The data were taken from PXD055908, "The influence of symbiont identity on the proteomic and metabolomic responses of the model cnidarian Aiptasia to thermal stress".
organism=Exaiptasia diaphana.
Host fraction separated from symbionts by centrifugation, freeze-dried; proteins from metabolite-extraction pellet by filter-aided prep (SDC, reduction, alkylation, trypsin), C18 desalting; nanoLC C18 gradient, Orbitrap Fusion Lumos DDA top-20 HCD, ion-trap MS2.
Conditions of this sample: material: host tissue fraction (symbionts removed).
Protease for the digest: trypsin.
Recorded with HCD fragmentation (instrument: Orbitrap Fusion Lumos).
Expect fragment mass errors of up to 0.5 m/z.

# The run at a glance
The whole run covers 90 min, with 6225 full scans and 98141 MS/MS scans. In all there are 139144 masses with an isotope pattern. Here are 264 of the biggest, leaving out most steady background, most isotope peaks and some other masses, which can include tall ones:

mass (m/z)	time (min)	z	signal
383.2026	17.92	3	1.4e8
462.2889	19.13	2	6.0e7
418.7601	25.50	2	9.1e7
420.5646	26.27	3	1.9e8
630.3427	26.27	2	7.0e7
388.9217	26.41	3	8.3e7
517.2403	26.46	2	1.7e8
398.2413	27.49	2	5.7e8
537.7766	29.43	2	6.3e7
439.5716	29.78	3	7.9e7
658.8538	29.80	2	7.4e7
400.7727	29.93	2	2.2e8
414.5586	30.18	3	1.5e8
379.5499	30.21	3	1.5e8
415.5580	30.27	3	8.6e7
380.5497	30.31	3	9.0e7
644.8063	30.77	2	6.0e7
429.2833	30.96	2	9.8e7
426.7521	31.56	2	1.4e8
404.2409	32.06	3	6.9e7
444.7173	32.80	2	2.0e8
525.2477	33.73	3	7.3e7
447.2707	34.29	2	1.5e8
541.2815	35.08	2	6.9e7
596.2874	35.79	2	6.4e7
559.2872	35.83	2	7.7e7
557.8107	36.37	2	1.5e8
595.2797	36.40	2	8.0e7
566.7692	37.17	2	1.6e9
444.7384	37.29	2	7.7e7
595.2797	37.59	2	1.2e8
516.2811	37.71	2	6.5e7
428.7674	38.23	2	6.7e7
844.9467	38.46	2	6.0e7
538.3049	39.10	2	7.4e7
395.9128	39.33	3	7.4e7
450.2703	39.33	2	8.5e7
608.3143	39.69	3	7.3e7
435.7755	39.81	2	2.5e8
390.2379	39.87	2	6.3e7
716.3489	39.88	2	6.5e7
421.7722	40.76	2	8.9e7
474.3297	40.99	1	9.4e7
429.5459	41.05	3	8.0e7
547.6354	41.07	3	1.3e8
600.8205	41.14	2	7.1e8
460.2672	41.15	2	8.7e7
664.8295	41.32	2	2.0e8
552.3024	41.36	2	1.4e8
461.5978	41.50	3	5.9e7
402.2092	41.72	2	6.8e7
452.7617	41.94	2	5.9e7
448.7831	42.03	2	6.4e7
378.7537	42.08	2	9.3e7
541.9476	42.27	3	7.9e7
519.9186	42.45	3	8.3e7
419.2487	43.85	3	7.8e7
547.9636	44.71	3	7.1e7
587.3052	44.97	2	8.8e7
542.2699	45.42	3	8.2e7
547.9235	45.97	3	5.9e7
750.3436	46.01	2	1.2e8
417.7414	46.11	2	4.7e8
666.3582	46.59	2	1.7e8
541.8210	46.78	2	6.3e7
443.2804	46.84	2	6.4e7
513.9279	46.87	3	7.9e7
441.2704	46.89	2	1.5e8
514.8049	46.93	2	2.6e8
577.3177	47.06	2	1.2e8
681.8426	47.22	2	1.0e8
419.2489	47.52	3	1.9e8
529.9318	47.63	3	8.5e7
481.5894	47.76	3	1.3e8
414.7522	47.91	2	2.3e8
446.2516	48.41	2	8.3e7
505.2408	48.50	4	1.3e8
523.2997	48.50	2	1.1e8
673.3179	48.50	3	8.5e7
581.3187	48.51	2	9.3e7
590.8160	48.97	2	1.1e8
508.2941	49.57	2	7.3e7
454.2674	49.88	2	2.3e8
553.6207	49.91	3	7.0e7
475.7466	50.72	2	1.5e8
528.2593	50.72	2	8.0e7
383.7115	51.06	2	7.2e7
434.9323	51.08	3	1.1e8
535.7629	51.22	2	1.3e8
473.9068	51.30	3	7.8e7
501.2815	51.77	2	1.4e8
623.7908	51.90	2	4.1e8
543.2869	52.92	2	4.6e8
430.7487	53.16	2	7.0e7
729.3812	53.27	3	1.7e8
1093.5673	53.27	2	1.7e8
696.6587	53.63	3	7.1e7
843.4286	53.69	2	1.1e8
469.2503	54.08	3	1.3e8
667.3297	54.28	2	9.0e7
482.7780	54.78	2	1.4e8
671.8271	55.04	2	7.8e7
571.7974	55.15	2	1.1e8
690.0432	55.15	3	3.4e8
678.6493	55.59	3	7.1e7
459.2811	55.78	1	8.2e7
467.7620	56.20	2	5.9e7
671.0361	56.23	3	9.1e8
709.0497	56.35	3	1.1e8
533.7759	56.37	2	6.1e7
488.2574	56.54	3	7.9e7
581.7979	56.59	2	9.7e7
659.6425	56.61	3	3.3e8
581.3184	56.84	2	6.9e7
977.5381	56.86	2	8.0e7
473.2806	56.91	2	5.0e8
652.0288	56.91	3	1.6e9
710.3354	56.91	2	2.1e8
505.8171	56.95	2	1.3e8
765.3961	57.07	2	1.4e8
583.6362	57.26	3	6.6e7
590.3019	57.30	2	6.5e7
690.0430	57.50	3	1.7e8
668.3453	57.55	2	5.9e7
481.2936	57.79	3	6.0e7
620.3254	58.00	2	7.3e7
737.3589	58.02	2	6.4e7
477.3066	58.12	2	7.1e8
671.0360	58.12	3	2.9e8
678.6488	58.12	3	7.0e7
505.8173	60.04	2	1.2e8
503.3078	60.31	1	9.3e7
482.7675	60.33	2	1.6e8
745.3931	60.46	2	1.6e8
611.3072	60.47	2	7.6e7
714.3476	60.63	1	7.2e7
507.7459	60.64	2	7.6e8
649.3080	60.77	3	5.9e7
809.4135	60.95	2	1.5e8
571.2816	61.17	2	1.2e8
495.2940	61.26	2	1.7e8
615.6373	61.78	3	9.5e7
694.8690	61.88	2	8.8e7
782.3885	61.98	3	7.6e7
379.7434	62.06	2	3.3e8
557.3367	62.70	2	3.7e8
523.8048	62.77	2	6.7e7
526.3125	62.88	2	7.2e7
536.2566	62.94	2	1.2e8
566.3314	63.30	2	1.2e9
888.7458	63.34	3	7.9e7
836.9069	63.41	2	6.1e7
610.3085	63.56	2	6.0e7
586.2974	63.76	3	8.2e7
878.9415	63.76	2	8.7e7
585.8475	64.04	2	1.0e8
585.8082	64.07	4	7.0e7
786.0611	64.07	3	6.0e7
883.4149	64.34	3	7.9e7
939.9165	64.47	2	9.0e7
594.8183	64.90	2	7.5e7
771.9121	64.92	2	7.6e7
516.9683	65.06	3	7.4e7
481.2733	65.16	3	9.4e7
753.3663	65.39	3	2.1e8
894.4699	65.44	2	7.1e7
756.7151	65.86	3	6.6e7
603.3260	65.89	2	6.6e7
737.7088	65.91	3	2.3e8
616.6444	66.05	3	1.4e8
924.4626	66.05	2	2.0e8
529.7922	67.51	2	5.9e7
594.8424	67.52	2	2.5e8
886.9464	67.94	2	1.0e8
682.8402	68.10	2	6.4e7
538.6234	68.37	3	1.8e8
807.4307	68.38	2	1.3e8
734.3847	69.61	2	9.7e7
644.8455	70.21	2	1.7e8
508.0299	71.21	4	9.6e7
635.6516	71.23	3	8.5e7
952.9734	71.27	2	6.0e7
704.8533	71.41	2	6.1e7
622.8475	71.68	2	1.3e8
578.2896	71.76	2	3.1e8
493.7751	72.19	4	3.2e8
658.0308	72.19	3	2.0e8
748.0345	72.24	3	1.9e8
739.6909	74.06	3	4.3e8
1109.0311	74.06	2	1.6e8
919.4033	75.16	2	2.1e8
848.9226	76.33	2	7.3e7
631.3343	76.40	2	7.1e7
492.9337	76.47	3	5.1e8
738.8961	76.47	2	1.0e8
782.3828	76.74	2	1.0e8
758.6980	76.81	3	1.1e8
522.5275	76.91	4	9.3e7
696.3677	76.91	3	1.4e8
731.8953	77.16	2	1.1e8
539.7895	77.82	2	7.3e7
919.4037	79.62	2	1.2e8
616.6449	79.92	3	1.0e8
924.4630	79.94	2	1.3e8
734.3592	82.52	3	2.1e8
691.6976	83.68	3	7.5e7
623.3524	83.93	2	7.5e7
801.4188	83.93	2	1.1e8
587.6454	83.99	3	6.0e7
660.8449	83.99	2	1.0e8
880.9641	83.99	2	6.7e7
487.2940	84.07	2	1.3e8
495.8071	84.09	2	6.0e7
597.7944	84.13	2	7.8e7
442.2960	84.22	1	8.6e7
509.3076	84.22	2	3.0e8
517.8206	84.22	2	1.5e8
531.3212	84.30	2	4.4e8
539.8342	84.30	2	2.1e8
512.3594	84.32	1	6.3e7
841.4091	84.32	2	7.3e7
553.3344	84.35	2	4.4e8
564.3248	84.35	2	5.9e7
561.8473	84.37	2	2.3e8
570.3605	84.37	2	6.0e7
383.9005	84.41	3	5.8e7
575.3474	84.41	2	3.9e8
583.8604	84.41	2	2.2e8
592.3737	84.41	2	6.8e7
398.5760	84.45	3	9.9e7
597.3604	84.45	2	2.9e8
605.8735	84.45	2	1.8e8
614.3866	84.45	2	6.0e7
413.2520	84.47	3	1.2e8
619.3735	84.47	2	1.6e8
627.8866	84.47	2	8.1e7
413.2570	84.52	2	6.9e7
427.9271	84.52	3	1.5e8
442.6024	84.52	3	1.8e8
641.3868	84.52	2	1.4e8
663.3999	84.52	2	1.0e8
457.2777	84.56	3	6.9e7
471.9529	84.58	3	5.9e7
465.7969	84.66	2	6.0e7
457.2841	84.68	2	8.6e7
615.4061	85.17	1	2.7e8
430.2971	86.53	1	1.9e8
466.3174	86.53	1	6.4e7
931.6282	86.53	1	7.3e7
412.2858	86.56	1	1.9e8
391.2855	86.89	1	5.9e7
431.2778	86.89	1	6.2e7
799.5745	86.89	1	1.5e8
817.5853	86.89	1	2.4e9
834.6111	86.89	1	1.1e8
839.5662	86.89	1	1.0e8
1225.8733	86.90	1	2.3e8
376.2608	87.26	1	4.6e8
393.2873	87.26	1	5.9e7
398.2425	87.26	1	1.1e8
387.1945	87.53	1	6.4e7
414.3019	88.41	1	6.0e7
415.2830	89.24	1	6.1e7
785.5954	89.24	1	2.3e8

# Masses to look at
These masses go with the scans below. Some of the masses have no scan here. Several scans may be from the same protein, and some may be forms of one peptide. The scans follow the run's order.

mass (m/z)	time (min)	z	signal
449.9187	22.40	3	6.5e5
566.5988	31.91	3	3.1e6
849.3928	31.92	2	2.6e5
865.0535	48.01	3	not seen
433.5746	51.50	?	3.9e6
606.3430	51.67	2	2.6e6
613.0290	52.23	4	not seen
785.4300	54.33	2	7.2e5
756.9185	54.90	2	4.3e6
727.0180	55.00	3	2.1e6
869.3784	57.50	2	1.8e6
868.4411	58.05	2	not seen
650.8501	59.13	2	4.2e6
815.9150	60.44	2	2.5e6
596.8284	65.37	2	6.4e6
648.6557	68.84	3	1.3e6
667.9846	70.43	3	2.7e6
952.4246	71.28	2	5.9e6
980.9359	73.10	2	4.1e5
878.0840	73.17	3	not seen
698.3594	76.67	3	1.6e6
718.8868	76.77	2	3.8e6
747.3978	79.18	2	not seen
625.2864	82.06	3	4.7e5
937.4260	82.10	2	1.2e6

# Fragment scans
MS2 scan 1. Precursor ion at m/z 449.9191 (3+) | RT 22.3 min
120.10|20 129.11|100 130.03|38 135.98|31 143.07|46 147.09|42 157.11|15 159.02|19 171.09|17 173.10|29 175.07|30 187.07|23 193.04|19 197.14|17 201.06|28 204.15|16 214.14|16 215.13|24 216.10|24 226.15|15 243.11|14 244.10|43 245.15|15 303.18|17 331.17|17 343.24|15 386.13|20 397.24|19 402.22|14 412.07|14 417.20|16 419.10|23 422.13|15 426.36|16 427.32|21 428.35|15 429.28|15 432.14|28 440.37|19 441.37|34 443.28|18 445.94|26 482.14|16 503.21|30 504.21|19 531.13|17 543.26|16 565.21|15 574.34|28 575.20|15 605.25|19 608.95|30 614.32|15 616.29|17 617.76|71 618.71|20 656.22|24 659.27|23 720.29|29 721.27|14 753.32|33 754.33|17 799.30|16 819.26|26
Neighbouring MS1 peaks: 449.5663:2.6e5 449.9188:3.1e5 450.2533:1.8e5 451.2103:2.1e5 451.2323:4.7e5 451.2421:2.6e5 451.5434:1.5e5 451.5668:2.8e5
Top hit: ISSGLHHLTASPK 99%
From: Acidic leucine-rich nuclear phosphoprotein 32 family member A (A0A913Y9R4)
Explained peaks: 129.11 y(1)-H2O | 147.09 y(1) | 173.10 a(2) | 201.06 b(2) | 244.10 y(2) | 331.17 y(3) | 402.22 y(4) | 445.94 y(8)²⁺ | 503.21 y(5) | 574.34 y(11)²⁺ | 616.29 y(6) | 617.76 y(12)²⁺ | 753.32 y(7) | 754.33 y(7) iso1

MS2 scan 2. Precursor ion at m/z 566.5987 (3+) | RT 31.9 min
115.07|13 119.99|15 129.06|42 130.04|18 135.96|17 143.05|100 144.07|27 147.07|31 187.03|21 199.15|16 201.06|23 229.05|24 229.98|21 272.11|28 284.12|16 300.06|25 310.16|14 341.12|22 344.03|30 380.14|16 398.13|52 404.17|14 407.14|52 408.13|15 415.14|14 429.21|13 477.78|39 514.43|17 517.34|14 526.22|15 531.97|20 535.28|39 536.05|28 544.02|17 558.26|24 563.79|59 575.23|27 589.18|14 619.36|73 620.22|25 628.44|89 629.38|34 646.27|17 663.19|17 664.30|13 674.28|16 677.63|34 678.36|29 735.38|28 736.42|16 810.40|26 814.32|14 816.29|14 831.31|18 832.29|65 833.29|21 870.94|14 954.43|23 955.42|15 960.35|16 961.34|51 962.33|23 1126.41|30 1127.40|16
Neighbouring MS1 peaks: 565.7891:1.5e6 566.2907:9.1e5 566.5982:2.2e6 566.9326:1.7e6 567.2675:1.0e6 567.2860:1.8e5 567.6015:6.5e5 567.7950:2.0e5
Top hit: GGNDVEGDGSFQKPYK 99%
From: Asparagine--tRNA ligase, cytoplasmic (A0A913X386)
Explained peaks: 115.07 b(2) | 119.99 immonium F | 129.06 y(1)-H2O | 135.96 immonium Y | 147.07 y(1) | 201.06 a(3) | 229.05 b(3) | 310.16 y(2) | 344.03 b(4) | 407.14 y(3) | 408.13 y(3) iso1 | 415.14 a(5) | 477.78 y(8)²⁺ | 535.28 y(4) | 563.79 y(10)²⁺ | 628.44 y(11)²⁺ | 646.27 b(13)²⁺ or y(5)-NH3 | 663.19 y(5) | 677.63 y(12)²⁺ | 735.38 y(13)²⁺ | 810.40 y(6) | 954.43 y(8) | 955.42 y(8) iso1 | 1126.41 y(10) | 1127.40 y(10) iso1

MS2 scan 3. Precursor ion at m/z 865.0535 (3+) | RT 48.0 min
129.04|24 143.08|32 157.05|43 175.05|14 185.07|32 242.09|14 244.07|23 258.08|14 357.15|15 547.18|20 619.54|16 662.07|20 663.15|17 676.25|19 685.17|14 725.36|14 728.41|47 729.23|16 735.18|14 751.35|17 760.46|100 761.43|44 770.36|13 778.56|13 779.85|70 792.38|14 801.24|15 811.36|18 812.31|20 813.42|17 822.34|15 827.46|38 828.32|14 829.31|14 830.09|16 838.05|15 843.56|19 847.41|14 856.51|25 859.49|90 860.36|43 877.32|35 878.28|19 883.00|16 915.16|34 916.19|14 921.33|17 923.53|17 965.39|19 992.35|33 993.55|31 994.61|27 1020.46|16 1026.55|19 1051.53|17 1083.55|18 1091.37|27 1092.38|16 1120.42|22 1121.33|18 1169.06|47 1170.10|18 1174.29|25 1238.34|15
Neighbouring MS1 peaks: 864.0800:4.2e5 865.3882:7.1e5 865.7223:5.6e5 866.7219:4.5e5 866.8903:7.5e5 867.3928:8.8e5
Top hit: ALGDADGM[Oxidation]EPTPAIM[Oxidation]VDSKDENER 99%
From: Asparagine--tRNA ligase, cytoplasmic (A0A913X386)
Explained peaks: 157.05 a(2) or y(1)-H2O | 175.05 y(1) | 185.07 b(2) | 242.09 b(3) | 357.15 b(4) | 547.18 y(4) | 662.07 y(5) | 676.25 y(11)²⁺ | 760.46 y(13)²⁺ | 792.38 b(16)-H2O²⁺ | 801.24 b(16)²⁺ | 811.36 y(14)²⁺ | 859.49 y(15)²⁺ | 877.32 y(7) | 878.28 y(7) iso1 | 992.35 y(8) | 1083.55 y(19)²⁺ | 1091.37 y(9) | 1092.38 y(9) iso1 | 1238.34 y(10)

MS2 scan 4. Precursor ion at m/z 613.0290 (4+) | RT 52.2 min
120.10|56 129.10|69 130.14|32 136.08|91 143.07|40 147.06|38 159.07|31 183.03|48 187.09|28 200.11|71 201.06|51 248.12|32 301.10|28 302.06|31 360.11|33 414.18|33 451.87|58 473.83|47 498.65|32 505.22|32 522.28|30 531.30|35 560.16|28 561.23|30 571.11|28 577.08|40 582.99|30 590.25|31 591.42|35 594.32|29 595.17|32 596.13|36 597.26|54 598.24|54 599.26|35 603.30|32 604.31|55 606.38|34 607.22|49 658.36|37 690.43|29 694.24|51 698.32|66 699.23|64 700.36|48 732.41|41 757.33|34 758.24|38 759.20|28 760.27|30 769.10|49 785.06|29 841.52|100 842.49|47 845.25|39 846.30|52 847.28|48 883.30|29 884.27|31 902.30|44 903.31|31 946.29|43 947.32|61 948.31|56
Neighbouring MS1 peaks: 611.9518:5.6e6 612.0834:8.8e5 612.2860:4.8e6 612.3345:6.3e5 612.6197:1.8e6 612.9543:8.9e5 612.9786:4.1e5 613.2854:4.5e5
Top hit: KEDGTYYEFGEDIPEM[Oxidation]PERK 90%
From: Asparagine--tRNA ligase, cytoplasmic (A0A913X386)
Explained peaks: 120.10 immonium F | 136.08 immonium Y | 147.06 y(1) | 187.09 b(3)²⁺ | 531.30 b(5) | 596.13 b(10)²⁺ | 694.24 b(6) | 732.41 y(12)²⁺ | 902.30 y(7) | 903.31 y(7) iso1

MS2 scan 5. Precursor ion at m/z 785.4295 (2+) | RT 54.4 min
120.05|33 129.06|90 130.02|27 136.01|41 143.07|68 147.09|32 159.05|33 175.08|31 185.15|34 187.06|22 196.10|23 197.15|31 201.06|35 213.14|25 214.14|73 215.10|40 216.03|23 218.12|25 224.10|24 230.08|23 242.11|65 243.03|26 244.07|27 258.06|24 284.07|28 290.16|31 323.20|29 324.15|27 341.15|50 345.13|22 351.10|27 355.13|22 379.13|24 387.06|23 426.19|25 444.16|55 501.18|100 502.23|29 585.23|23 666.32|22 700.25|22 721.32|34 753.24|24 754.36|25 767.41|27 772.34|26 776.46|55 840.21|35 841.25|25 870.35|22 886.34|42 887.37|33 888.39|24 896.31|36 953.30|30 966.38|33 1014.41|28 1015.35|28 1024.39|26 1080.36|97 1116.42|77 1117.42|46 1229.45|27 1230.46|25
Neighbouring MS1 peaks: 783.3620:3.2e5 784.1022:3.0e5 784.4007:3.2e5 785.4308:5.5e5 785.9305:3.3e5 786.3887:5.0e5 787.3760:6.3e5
Top hit: QIVITQDASLPE[Carbamidomethyl]AK 50%; else QIVITQD[Carbamidomethyl]ASLPEAK 10%
Localization is not certain.
From: Asparagine--tRNA ligase, cytoplasmic (A0A913X386), if the peptide is right
Explained peaks, taking the likeliest candidate: 129.06 y(1)-H2O | 147.09 y(1) | 214.14 a(2) | 218.12 y(2) | 224.10 b(2)-H2O | 242.11 b(2) | 323.20 b(3)-H2O | 341.15 b(3) | 387.06 y(3)-NH3 or y(7)²⁺ | 426.19 a(4) | 444.16 y(8)²⁺ | 501.18 y(4) | 502.23 y(4) iso1 | 666.32 b(6)-NH3 | 721.32 y(13)²⁺ | 754.36 y(7)-H2O | 772.34 y(7) | 776.46 precursor-H2O²⁺ | 870.35 y(8)-NH3 | 887.37 y(8) | 888.39 y(8) iso1 | 1116.42 y(10) | 1117.42 y(10) iso1 | 1229.45 y(11) | 1230.46 y(11) iso1

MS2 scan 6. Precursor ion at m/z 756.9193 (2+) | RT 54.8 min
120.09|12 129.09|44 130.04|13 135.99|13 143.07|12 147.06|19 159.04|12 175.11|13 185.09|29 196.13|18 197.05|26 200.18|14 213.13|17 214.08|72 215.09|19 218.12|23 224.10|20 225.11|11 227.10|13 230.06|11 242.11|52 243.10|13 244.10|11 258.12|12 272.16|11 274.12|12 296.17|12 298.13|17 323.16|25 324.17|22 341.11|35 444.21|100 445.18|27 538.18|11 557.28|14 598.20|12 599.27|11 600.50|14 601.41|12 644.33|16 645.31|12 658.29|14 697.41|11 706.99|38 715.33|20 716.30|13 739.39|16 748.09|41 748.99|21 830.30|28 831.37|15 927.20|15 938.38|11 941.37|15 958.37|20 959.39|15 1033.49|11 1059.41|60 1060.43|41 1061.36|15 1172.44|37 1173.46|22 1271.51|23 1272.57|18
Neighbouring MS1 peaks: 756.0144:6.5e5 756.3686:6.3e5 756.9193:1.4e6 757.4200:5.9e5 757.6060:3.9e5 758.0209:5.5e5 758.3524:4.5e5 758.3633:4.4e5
Top hit: QIVITQDASLPEAK 99%
From: Asparagine--tRNA ligase, cytoplasmic (A0A913X386)
Explained peaks: 129.09 y(1)-H2O | 147.06 y(1) | 214.08 a(2) | 218.12 y(2) | 224.10 b(2)-H2O | 242.11 b(2) | 323.16 b(3)-H2O | 341.11 b(3) | 444.21 y(4) | 445.18 y(4) iso1 | 538.18 b(5)-NH3 | 557.28 y(5) | 644.33 y(6) | 715.33 y(7) | 748.09 precursor-H2O²⁺ | 830.30 y(8) | 831.37 y(8) iso1 | 938.38 b(9)-H2O | 941.37 y(9)-NH3 | 958.37 y(9) | 959.39 y(9) iso1 | 1059.41 y(10) | 1060.43 y(10) iso1 | 1172.44 y(11) | 1173.46 y(11) iso1 | 1271.51 y(12) | 1272.57 y(12) iso1

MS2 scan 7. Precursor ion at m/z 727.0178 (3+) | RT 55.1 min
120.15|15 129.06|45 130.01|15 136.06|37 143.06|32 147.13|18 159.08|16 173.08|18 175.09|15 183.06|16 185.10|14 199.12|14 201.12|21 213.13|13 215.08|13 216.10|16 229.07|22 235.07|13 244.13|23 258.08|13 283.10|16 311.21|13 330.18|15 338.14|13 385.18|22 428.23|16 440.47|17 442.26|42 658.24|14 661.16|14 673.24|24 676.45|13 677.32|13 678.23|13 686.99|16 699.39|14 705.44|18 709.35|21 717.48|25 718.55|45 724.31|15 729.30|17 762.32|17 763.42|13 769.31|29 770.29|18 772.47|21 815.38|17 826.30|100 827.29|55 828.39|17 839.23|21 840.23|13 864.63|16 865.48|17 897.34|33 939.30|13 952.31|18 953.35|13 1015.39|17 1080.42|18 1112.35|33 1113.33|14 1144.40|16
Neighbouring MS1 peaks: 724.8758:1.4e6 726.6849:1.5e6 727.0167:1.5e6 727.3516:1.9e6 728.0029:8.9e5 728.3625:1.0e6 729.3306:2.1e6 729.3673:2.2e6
Top hit: not identified

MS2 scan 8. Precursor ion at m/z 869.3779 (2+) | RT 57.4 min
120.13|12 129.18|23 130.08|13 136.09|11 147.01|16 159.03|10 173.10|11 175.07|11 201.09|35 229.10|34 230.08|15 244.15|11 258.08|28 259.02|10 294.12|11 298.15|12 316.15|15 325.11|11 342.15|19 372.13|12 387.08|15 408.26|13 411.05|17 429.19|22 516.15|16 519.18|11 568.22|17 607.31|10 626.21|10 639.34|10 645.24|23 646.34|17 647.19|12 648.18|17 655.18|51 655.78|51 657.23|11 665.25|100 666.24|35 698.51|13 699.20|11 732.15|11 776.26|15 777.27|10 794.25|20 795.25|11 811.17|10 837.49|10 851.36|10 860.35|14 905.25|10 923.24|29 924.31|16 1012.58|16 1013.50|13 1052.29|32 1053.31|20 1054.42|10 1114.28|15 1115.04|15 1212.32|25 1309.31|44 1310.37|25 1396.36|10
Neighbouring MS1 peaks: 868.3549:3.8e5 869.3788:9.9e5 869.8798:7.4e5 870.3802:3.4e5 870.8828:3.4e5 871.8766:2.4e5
Top hit: LDISPC[Carbamidomethyl]EEEPC[Carbamidomethyl]NFK 99%
From: MD-2-related lipid-recognition domain-containing protein (A0A913XCH1)
Explained peaks: 120.13 immonium F | 147.01 y(1) | 201.09 a(2) | 229.10 b(2) | 294.12 y(2) | 342.15 b(3) | 408.26 y(3) | 411.05 b(4)-H2O | 429.19 b(4) | 568.22 y(4) | 648.18 y(5)-NH3 | 655.18 y(10)²⁺ | 665.25 y(5) | 666.24 y(5) iso1 | 776.26 y(6)-H2O | 794.25 y(6) | 795.25 y(6) iso1 | 860.35 precursor-H2O²⁺ | 905.25 y(7)-H2O | 923.24 y(7) | 924.31 y(7) iso1 | 1052.29 y(8) | 1053.31 y(8) iso1 | 1212.32 y(9) | 1309.31 y(10) | 1310.37 y(10) iso1 | 1396.36 y(11)

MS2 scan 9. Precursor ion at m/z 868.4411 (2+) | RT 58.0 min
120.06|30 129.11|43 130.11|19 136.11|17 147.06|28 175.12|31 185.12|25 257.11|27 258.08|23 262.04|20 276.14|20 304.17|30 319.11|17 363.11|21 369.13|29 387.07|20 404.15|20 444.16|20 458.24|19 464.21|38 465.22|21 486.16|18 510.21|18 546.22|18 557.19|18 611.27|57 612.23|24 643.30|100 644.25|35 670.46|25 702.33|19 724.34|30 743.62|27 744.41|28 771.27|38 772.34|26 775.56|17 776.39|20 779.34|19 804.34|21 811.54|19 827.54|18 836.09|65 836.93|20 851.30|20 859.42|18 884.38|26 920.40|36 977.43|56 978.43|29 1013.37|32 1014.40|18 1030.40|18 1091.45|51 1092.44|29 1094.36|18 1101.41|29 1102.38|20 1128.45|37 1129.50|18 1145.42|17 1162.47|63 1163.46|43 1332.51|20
Top hit: AANM[Oxidation]GLANGPVIFTSEK 99%
From: Asparagine--tRNA ligase, cytoplasmic (A0A913X386)
Explained peaks: 120.06 immonium F | 129.11 y(1)-H2O | 147.06 y(1) | 257.11 b(3) | 276.14 y(2) | 363.11 y(3) | 387.07 b(4)-NH3 | 404.15 b(4) | 444.16 b(5)-NH3 | 464.21 y(4) | 546.22 a(6) or y(10)²⁺ | 557.19 b(6)-NH3 | 611.27 y(5) | 612.23 y(5) iso1 | 724.34 y(6) | 859.42 precursor-H2O²⁺ | 920.40 y(8) | 977.43 y(9) | 978.43 y(9) iso1 | 1091.45 y(10) | 1092.44 y(10) iso1 | 1162.47 y(11) | 1163.46 y(11) iso1 | 1332.51 y(13)

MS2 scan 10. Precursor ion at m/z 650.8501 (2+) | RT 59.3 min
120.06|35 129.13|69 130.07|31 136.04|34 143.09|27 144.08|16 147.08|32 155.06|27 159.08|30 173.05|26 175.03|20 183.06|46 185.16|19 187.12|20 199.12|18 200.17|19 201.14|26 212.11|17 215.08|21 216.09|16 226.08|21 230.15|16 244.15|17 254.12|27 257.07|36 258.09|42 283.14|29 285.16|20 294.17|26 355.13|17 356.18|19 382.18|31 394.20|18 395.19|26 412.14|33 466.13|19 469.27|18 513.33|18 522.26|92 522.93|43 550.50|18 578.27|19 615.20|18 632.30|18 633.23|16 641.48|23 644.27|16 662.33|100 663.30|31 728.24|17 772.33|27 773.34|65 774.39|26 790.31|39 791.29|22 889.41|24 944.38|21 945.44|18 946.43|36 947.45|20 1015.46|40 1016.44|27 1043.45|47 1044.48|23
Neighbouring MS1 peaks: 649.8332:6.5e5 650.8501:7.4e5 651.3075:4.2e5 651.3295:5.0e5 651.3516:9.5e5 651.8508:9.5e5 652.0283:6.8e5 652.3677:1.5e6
Top hit: [Acetyl]-SAGPGVQPVATFK 99%
From: GTP-binding nuclear protein (A0A913Y4H3)
Explained peaks: 120.06 immonium F | 129.13 y(1)-H2O | 147.08 y(1) | 173.05 a(2) | 183.06 b(2)-H2O | 201.14 b(2) | 230.15 a(3) | 258.09 b(3) | 294.17 y(2) | 355.13 b(4) | 394.20 b(5)-H2O | 395.19 y(3) | 412.14 b(5) | 466.13 y(4) | 522.26 y(10)²⁺ | 662.33 y(6) | 663.30 y(6) iso1 | 790.31 y(7) | 791.29 y(7) iso1 | 889.41 y(8) or b(10)-NH3 | 946.43 y(9) | 947.45 y(9) iso1 | 1043.45 y(10) | 1044.48 y(10) iso1

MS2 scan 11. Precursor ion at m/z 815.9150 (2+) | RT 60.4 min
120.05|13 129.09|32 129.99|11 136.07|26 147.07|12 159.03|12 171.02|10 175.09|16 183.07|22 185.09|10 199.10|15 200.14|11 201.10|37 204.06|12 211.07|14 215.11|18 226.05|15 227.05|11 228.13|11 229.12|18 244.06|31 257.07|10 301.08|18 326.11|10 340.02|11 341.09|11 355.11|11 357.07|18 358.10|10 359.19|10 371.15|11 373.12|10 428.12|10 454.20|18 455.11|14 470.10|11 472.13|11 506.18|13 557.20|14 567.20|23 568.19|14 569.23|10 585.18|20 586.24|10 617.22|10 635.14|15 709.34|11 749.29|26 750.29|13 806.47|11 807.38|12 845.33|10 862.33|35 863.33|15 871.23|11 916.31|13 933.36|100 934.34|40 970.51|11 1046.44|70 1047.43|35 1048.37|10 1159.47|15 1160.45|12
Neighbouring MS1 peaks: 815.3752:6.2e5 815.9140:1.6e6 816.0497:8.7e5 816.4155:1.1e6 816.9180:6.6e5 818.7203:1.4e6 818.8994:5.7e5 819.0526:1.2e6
Top hit: EVENLIALNEEETK 99%
From: Proteasome subunit alpha type (A0A913XF00)
Explained peaks: 129.09 y(1)-H2O | 147.07 y(1) | 201.10 a(2) | 211.07 b(2)-H2O | 229.12 b(2) | 340.02 b(3)-H2O | 358.10 b(3) | 454.20 b(4)-H2O | 472.13 b(4) | 506.18 y(4) | 557.20 a(5) | 567.20 b(5)-H2O | 585.18 b(5) | 586.24 b(5) iso1 | 617.22 y(5)-H2O | 635.14 y(5) | 749.29 y(6) | 750.29 y(6) iso1 | 845.33 y(7)-NH3 | 862.33 y(7) | 863.33 y(7) iso1 | 916.31 y(8)-NH3 | 933.36 y(8) | 934.34 y(8) iso1 | 1046.44 y(9) | 1047.43 y(9) iso1 | 1159.47 y(10) | 1160.45 y(10) iso1

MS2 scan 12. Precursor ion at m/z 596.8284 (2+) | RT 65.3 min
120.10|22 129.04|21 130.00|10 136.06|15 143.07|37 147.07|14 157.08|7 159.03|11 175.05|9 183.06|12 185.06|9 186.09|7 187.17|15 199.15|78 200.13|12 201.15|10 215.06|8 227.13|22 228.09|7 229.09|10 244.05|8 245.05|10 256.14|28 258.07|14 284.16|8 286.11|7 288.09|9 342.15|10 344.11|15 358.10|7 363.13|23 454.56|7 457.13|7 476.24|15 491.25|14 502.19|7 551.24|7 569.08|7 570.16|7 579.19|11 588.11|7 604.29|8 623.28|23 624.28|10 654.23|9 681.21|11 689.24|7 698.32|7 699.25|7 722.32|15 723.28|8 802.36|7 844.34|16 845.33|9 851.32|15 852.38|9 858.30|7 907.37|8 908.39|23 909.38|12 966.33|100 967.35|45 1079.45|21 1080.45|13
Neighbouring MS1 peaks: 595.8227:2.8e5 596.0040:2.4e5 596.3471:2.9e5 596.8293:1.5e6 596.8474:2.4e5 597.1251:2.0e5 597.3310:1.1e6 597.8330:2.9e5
Top hit: LLDEVFISEK 99%
From: Proteasome subunit alpha type (A0A913XF00)
Explained peaks: 120.10 immonium F | 129.04 y(1)-H2O | 147.07 y(1) | 199.15 a(2) | 227.13 b(2) | 258.07 y(2)-H2O | 342.15 b(3) | 363.13 y(3) | 476.24 y(4) | 623.28 y(5) | 624.28 y(5) iso1 | 689.24 a(6) | 699.25 b(6)-H2O | 722.32 y(6) | 723.28 y(6) iso1 | 802.36 a(7) | 851.32 y(7) | 852.38 y(7) iso1 | 966.33 y(8) | 967.35 y(8) iso1 | 1079.45 y(9) | 1080.45 y(9) iso1

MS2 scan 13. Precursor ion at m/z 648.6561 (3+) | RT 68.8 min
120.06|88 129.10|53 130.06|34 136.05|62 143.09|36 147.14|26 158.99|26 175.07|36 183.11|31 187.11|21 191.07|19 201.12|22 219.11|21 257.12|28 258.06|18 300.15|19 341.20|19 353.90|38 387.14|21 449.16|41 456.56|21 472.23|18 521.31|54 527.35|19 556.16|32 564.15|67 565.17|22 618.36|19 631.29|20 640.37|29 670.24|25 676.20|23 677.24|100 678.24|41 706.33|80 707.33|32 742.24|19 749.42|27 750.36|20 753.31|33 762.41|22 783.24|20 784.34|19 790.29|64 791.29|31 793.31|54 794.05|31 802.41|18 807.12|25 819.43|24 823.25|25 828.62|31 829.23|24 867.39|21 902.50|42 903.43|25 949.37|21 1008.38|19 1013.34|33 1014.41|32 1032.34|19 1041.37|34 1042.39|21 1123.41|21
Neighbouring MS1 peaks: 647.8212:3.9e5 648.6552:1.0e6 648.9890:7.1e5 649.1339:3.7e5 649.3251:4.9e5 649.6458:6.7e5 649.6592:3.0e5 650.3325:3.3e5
Top hit: [Carbamidomethyl]-NKSPGEIEELILDNC[Carbamidomethyl]R 60%; else NK[Carbamidomethyl]SPGEIEELILDNC[Carbamidomethyl]R 5%
Localization is not certain.
From: Acidic leucine-rich nuclear phosphoprotein 32 family member A (A0A913Y9R4), if the peptide is right
Explained peaks, taking the likeliest candidate: 175.07 y(1) | 300.15 b(2) | 387.14 b(3) | 449.16 y(3) | 456.56 b(8)²⁺ | 521.31 b(9)²⁺ | 564.15 y(4) | 565.17 y(4) iso1 | 670.24 b(6) | 677.24 y(5) | 678.24 y(5) iso1 | 783.24 b(7) | 790.29 y(6) | 791.29 y(6) iso1 | 823.25 y(14)²⁺ | 903.43 y(7) | 1032.34 y(8) | 1041.37 b(9) | 1042.39 b(9) iso1

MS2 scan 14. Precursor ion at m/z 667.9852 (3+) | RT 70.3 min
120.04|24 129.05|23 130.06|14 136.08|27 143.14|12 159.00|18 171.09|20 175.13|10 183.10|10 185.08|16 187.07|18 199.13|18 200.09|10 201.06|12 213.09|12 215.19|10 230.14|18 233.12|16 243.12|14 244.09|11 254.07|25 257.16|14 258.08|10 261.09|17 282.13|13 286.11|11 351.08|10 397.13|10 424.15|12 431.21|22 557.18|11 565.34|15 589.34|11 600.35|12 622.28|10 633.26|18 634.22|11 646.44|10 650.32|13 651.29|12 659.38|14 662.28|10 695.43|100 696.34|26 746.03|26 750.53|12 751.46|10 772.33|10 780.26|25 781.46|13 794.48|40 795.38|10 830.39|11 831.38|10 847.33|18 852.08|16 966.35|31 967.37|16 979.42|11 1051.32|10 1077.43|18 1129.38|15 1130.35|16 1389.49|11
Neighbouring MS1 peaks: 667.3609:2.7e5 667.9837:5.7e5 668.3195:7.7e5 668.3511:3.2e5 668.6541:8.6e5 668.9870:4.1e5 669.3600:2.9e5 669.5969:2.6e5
Top hit: EGIDPTPYYWFSDQRK 99%
From: Asparagine--tRNA ligase, cytoplasmic (A0A913X386)
Explained peaks: 120.04 immonium F | 129.05 y(1)-H2O | 136.08 immonium Y | 159.00 immonium W | 187.07 b(2) | 282.13 b(3)-H2O | 286.11 y(2)-NH3 | 397.13 b(4)-H2O | 431.21 y(3) | 565.34 y(8)²⁺ | 633.26 y(5) | 662.28 precursor-H2O³⁺ | 695.43 y(10)²⁺ | 746.03 y(11)²⁺ | 780.26 y(6) | 781.46 y(6) iso1 | 794.48 y(12)²⁺ | 852.08 y(13)²⁺ | 966.35 y(7) | 967.37 y(7) iso1 | 1129.38 y(8) | 1389.49 y(10)

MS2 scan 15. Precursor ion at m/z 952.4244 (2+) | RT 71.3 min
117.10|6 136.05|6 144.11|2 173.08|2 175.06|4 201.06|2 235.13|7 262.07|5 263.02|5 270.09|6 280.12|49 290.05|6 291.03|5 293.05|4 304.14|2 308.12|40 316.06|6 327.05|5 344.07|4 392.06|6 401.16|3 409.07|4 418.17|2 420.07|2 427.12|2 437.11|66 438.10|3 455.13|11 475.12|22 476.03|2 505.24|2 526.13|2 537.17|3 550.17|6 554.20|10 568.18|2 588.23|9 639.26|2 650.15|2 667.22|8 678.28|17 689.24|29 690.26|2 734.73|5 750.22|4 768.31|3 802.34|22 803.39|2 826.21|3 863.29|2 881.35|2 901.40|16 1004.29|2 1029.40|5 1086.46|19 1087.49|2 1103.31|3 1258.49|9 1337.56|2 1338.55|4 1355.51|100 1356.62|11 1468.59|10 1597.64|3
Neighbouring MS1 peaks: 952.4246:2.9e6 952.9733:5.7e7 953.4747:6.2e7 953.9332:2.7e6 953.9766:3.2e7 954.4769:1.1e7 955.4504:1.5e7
Top hit: SLDLFNC[Carbamidomethyl]EVTNADDYK 55%; else C[Carbamidomethyl]PGM[Oxidation]KC[Carbamidomethyl]GSTFNQTRSR picked at isotope +1 15%
The evidence is split between these peptides.
From: Acidic leucine-rich nuclear phosphoprotein 32 family member A (A0A913Y9R4), if the peptide is right
Explained peaks, taking the likeliest candidate: 136.05 immonium Y | 173.08 a(2) | 201.06 b(2) | 293.05 y(2)-NH3 | 316.06 b(3) | 401.16 a(4) | 826.21 y(7)

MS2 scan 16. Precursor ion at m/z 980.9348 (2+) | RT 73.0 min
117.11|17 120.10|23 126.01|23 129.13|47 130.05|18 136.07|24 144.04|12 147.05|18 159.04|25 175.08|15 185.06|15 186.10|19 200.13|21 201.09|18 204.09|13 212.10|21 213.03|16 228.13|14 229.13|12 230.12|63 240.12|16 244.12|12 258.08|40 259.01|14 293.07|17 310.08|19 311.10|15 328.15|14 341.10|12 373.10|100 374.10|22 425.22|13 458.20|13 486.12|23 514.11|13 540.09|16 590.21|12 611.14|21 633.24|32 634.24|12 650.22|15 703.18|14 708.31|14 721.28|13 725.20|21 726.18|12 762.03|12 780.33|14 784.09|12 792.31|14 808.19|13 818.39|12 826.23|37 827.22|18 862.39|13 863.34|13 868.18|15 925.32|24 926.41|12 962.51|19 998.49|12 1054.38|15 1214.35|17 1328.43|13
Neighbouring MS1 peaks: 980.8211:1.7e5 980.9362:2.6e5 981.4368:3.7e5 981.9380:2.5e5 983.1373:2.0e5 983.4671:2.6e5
Top hit: [Carbamidomethyl]-SLDLFNC[Carbamidomethyl]EVTNADDYK 65%; else SLD[Carbamidomethyl]LFNC[Carbamidomethyl]EVTNADDYK 5%
Localization is not certain.
From: Acidic leucine-rich nuclear phosphoprotein 32 family member A (A0A913Y9R4), if the peptide is right
Explained peaks, taking the likeliest candidate: 117.11 a(1) | 120.10 immonium F | 129.13 y(1)-H2O | 136.07 immonium Y | 147.05 y(1) | 230.12 a(2) | 240.12 b(2)-H2O | 258.08 b(2) | 293.07 y(2)-NH3 | 310.08 y(2) | 373.10 b(3) | 374.10 b(3) iso1 | 425.22 y(3) | 458.20 a(4) | 486.12 b(4) | 540.09 y(4) | 611.14 y(5) | 633.24 b(5) | 634.24 b(5) iso1 | 725.20 y(6) | 726.18 y(6) iso1 | 826.23 y(7) | 827.22 y(7) iso1 | 925.32 y(8) | 926.41 y(8) iso1 | 1054.38 y(9) | 1214.35 y(10) | 1328.43 y(11)

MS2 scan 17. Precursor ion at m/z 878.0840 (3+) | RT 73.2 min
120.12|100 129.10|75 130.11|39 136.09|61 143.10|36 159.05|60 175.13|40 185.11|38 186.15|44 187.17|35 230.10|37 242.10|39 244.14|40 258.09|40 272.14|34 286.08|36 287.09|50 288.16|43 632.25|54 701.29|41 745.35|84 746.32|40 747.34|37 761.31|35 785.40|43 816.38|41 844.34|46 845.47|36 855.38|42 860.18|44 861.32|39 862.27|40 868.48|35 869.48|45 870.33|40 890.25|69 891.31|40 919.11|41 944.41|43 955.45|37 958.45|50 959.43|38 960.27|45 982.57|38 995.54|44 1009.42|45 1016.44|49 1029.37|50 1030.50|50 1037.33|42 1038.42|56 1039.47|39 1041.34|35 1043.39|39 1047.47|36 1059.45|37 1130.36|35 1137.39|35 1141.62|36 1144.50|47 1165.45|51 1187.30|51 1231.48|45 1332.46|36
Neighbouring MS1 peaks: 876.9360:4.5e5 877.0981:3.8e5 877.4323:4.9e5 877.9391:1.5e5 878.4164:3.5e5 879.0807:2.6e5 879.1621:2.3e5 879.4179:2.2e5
Top hit: LHEDM[Oxidation]AC[Carbamidomethyl]SVAGITSDANVLTNELR 99%
From: Proteasome subunit alpha type (A0A913XF00)
Explained peaks: 175.13 y(1) | 288.16 y(2) | 632.25 y(5) | 701.29 b(13)²⁺ | 745.35 y(6) | 746.32 y(6) iso1 | 844.34 y(7) | 944.41 b(18)²⁺ | 958.45 y(8) | 959.43 y(8) iso1 | 960.27 b(8) | 1029.37 y(9) | 1041.34 b(9)-H2O | 1130.36 b(10) | 1144.50 y(10) | 1187.30 b(11) | 1231.48 y(11)

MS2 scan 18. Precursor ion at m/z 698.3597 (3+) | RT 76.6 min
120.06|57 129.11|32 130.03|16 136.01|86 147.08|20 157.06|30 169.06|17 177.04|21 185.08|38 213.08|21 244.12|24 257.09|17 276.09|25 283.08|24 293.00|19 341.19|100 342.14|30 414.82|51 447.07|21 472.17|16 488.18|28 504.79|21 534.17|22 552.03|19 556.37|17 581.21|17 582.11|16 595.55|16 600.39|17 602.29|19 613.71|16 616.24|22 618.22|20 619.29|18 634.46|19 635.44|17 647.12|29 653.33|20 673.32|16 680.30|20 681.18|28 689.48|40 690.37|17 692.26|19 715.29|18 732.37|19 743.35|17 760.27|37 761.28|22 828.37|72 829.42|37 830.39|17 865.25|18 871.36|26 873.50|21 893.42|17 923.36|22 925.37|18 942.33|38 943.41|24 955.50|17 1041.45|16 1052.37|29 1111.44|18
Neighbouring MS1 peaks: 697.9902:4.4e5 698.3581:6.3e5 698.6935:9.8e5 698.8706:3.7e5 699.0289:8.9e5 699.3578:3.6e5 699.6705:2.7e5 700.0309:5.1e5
Top hit: SPYADLLYEVNPDFKPPK 99%
From: Asparagine--tRNA ligase, cytoplasmic (A0A913X386)
Explained peaks: 120.06 immonium F | 129.11 y(1)-H2O | 136.01 immonium Y | 147.08 y(1) | 157.06 a(2) | 185.08 b(2) | 244.12 y(2) | 341.19 y(3) | 414.82 y(7)²⁺ | 534.17 b(5) | 616.24 y(5) | 647.12 b(6) | 760.27 b(7) | 761.28 b(7) iso1 | 828.37 y(7) | 829.42 y(7) iso1 | 873.50 y(15)²⁺ | 923.36 b(8) | 925.37 b(16)²⁺ or y(8)-NH3 | 942.33 y(8) | 943.41 y(8) iso1 | 1041.45 y(9) | 1052.37 b(9)

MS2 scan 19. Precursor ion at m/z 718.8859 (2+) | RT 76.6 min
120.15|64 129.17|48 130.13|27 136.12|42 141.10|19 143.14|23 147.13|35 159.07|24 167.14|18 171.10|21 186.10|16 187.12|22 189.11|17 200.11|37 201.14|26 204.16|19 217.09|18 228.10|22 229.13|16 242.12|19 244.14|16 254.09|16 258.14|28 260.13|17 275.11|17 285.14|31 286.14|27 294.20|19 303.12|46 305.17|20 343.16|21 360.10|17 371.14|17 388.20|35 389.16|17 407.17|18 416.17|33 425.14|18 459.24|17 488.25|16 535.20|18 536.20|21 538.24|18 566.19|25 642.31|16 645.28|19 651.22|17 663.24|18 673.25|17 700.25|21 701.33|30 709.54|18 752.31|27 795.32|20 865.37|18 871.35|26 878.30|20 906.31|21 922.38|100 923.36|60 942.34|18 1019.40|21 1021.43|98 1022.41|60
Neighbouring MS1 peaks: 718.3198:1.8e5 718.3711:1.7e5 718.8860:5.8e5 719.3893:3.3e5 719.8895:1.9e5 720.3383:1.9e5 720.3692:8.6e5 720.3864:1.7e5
Top hit: STNIVGLTDEFIK 99%
From: Acidic leucine-rich nuclear phosphoprotein 32 family member A (A0A913Y9R4)
Explained peaks: 120.15 immonium F | 147.13 y(1) | 171.10 b(2)-H2O | 189.11 b(2) | 242.12 y(2)-H2O | 260.13 y(2) | 275.11 a(3) | 285.14 b(3)-H2O | 303.12 b(3) | 388.20 a(4) | 407.17 y(3) | 416.17 b(4) | 536.20 y(4) | 651.22 y(5) | 752.31 y(6) | 865.37 y(7) | 922.38 y(8) | 923.36 y(8) iso1 | 1021.43 y(9) | 1022.41 y(9) iso1

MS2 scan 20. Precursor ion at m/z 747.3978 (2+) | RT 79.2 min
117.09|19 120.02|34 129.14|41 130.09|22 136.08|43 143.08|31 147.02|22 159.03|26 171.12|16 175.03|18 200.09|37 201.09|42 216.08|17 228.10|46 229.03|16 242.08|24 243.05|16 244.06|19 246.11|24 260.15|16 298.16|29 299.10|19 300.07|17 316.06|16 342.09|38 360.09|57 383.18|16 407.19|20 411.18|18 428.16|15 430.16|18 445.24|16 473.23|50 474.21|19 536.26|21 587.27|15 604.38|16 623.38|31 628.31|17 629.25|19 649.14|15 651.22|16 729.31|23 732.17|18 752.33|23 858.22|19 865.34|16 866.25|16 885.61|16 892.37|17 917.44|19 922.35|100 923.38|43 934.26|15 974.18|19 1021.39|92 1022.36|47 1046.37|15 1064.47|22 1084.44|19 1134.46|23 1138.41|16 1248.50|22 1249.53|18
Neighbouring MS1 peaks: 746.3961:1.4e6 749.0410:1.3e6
Compared with scan 19, the neutral mass is about 57.02 Da heavier. Shared peaks include that scan's y(2), y(3), y(4), y(5), y(6), y(7), y(8) and y(9). Shifted by that mass: that scan's b(2) to 246.11, b(3) to 360.09, b(4) to 473.23.
Top hit: [Carbamidomethyl]-STNIVGLTDEFIK 75%
From: Acidic leucine-rich nuclear phosphoprotein 32 family member A (A0A913Y9R4), if the peptide is right
Explained peaks: 117.09 a(1) | 120.02 immonium F | 129.14 y(1)-H2O | 147.02 y(1) | 228.10 b(2)-H2O | 242.08 y(2)-H2O | 246.11 b(2) | 260.15 y(2) | 342.09 b(3)-H2O | 360.09 b(3) | 407.19 y(3) | 445.24 a(4) | 473.23 b(4) | 474.21 b(4) iso1 | 536.26 y(4) | 629.25 b(6) | 651.22 y(5) | 752.33 y(6) | 865.34 y(7) | 922.35 y(8) | 923.38 y(8) iso1 | 1021.39 y(9) | 1022.36 y(9) iso1 | 1134.46 y(10) | 1248.50 y(11) | 1249.53 y(11) iso1

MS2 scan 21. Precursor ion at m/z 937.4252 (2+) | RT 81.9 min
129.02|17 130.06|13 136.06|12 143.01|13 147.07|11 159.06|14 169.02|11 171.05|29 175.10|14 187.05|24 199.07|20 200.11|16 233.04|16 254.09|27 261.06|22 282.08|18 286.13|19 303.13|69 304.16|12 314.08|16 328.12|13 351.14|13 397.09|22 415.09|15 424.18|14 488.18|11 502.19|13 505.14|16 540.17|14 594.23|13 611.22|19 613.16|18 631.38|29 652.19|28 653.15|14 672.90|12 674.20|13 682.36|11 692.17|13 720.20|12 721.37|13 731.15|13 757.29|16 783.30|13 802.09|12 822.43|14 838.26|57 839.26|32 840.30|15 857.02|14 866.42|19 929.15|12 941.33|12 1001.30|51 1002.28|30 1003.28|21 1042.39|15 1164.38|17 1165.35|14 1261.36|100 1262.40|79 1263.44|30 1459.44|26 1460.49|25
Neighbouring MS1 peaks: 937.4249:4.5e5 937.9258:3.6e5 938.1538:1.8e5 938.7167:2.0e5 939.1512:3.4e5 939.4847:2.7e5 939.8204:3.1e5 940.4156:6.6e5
Relative to scan 14, this peptide measures about 128.10 Da lighter. Recurring here: scan 14's b(2). Shifted by that mass: scan 14's y(3) to 303.13 (y(2) here), y(5) to 505.14 (y(4) here), y(6) to 652.19 (y(5) here), y(7) to 838.26 (y(6) here), y(8) to 1001.30 (y(7) here).
Top hit: EGIDPTPYYWFSDQR 99%
From: Asparagine--tRNA ligase, cytoplasmic (A0A913X386)
Explained peaks: 136.06 immonium Y | 169.02 b(2)-H2O | 175.10 y(1) | 187.05 b(2) | 282.08 b(3)-H2O | 286.13 y(2)-NH3 | 303.13 y(2) | 397.09 b(4)-H2O | 415.09 b(4) | 488.18 y(4)-NH3 | 505.14 y(4) | 613.16 b(6) | 631.38 y(9)²⁺ | 652.19 y(5) | 653.15 y(5) iso1 | 692.17 b(7)-H2O | 838.26 y(6) | 839.26 y(6) iso1 | 1001.30 y(7) | 1002.28 y(7) iso1 | 1164.38 y(8) | 1165.35 y(8) iso1 | 1261.36 y(9) | 1262.40 y(9) iso1 | 1459.44 y(11) | 1460.49 y(11) iso1

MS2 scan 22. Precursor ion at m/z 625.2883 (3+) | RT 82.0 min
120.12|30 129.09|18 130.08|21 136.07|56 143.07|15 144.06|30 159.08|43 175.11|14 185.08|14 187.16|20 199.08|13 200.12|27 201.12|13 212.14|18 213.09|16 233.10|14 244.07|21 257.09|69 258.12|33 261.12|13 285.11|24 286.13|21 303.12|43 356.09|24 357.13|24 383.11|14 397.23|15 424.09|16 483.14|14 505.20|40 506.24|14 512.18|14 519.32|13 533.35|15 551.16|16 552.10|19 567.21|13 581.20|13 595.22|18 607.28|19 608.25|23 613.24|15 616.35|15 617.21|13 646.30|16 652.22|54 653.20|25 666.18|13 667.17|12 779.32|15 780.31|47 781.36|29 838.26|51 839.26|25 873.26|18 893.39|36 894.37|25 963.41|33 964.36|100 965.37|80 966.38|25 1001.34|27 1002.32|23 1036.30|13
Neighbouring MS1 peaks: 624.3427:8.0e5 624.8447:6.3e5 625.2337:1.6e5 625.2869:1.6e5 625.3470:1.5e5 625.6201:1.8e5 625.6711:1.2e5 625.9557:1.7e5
The same neutral mass as scan 21, at another charge and at about the same time. The peaks in common include that scan's b(6), y(1), y(2), y(4), y(5), y(6) and y(7).
Top hit: EGIDPTPYYWFSDQR 99%
From: Asparagine--tRNA ligase, cytoplasmic (A0A913X386)
Explained peaks: 120.12 immonium F | 136.07 immonium Y | 159.08 immonium W | 175.11 y(1) | 285.11 y(2)-H2O | 303.12 y(2) | 356.09 b(7)²⁺ | 505.20 y(4) | 506.24 y(4) iso1 | 512.18 b(5) | 595.22 b(6)-H2O | 613.24 b(6) | 652.22 y(5) | 653.20 y(5) iso1 | 838.26 y(6) | 839.26 y(6) iso1 | 873.26 b(8) or y(14)²⁺ | 1001.34 y(7) | 1036.30 b(9)

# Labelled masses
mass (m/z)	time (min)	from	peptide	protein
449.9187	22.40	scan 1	ISSGLHHLTASPK	Acidic leucine-rich nuclear phosphoprotein 32 family member A (A0A913Y9R4)
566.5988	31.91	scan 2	GGNDVEGDGSFQKPYK	Asparagine--tRNA ligase, cytoplasmic (A0A913X386)
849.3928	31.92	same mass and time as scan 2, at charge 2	GGNDVEGDGSFQKPYK	Asparagine--tRNA ligase, cytoplasmic (A0A913X386)
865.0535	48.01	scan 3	ALGDADGM[Oxidation]EPTPAIM[Oxidation]VDSKDENER	Asparagine--tRNA ligase, cytoplasmic (A0A913X386)
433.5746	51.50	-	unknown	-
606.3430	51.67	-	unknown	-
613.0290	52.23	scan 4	KEDGTYYEFGEDIPEM[Oxidation]PERK	Asparagine--tRNA ligase, cytoplasmic (A0A913X386)
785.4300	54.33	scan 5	QIVITQDASLPE[Carbamidomethyl]AK (uncertain)	Asparagine--tRNA ligase, cytoplasmic (A0A913X386), if the peptide is right
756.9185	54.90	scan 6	QIVITQDASLPEAK	Asparagine--tRNA ligase, cytoplasmic (A0A913X386)
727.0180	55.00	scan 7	unknown	-
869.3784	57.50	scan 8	LDISPC[Carbamidomethyl]EEEPC[Carbamidomethyl]NFK	MD-2-related lipid-recognition domain-containing protein (A0A913XCH1)
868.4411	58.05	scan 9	AANM[Oxidation]GLANGPVIFTSEK	Asparagine--tRNA ligase, cytoplasmic (A0A913X386)
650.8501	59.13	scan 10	[Acetyl]-SAGPGVQPVATFK	GTP-binding nuclear protein (A0A913Y4H3)
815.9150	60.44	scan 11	EVENLIALNEEETK	Proteasome subunit alpha type (A0A913XF00)
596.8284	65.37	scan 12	LLDEVFISEK	Proteasome subunit alpha type (A0A913XF00)
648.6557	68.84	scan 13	[Carbamidomethyl]-NKSPGEIEELILDNC[Carbamidomethyl]R (uncertain)	Acidic leucine-rich nuclear phosphoprotein 32 family member A (A0A913Y9R4), if the peptide is right
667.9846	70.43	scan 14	EGIDPTPYYWFSDQRK	Asparagine--tRNA ligase, cytoplasmic (A0A913X386)
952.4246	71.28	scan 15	SLDLFNC[Carbamidomethyl]EVTNADDYK (uncertain)	Acidic leucine-rich nuclear phosphoprotein 32 family member A (A0A913Y9R4), if the peptide is right
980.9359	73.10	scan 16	[Carbamidomethyl]-SLDLFNC[Carbamidomethyl]EVTNADDYK (uncertain)	Acidic leucine-rich nuclear phosphoprotein 32 family member A (A0A913Y9R4), if the peptide is right
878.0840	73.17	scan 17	LHEDM[Oxidation]AC[Carbamidomethyl]SVAGITSDANVLTNELR	Proteasome subunit alpha type (A0A913XF00)
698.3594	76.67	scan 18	SPYADLLYEVNPDFKPPK	Asparagine--tRNA ligase, cytoplasmic (A0A913X386)
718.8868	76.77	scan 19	STNIVGLTDEFIK	Acidic leucine-rich nuclear phosphoprotein 32 family member A (A0A913Y9R4)
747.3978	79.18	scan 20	[Carbamidomethyl]-STNIVGLTDEFIK (uncertain)	Acidic leucine-rich nuclear phosphoprotein 32 family member A (A0A913Y9R4), if the peptide is right
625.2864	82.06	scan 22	EGIDPTPYYWFSDQR	Asparagine--tRNA ligase, cytoplasmic (A0A913X386)
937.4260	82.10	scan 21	EGIDPTPYYWFSDQR	Asparagine--tRNA ligase, cytoplasmic (A0A913X386)

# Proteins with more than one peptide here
- Scans 1 and 19: 2 peptides of Acidic leucine-rich nuclear phosphoprotein 32 family member A (A0A913Y9R4). These scans cover residues 27-39 and 72-84 of its 296 residues. Scans 13, 15, 16 and 20 may belong here too.
- Scans 2, 3, 4, 6, 9, 14, 18, 21 and 22: 8 peptides of Asparagine--tRNA ligase, cytoplasmic (A0A913X386). These scans cover residues 10-42, 47-70, 116-129, 384-401, 423-442 and 508-523 of its 564 residues. Scan 5 may belong here too.
- Scans 11, 12 and 17: 3 peptides of Proteasome subunit alpha type (A0A913XF00). These scans cover residues 55-64, 68-91 and 232-245 of its 255 residues.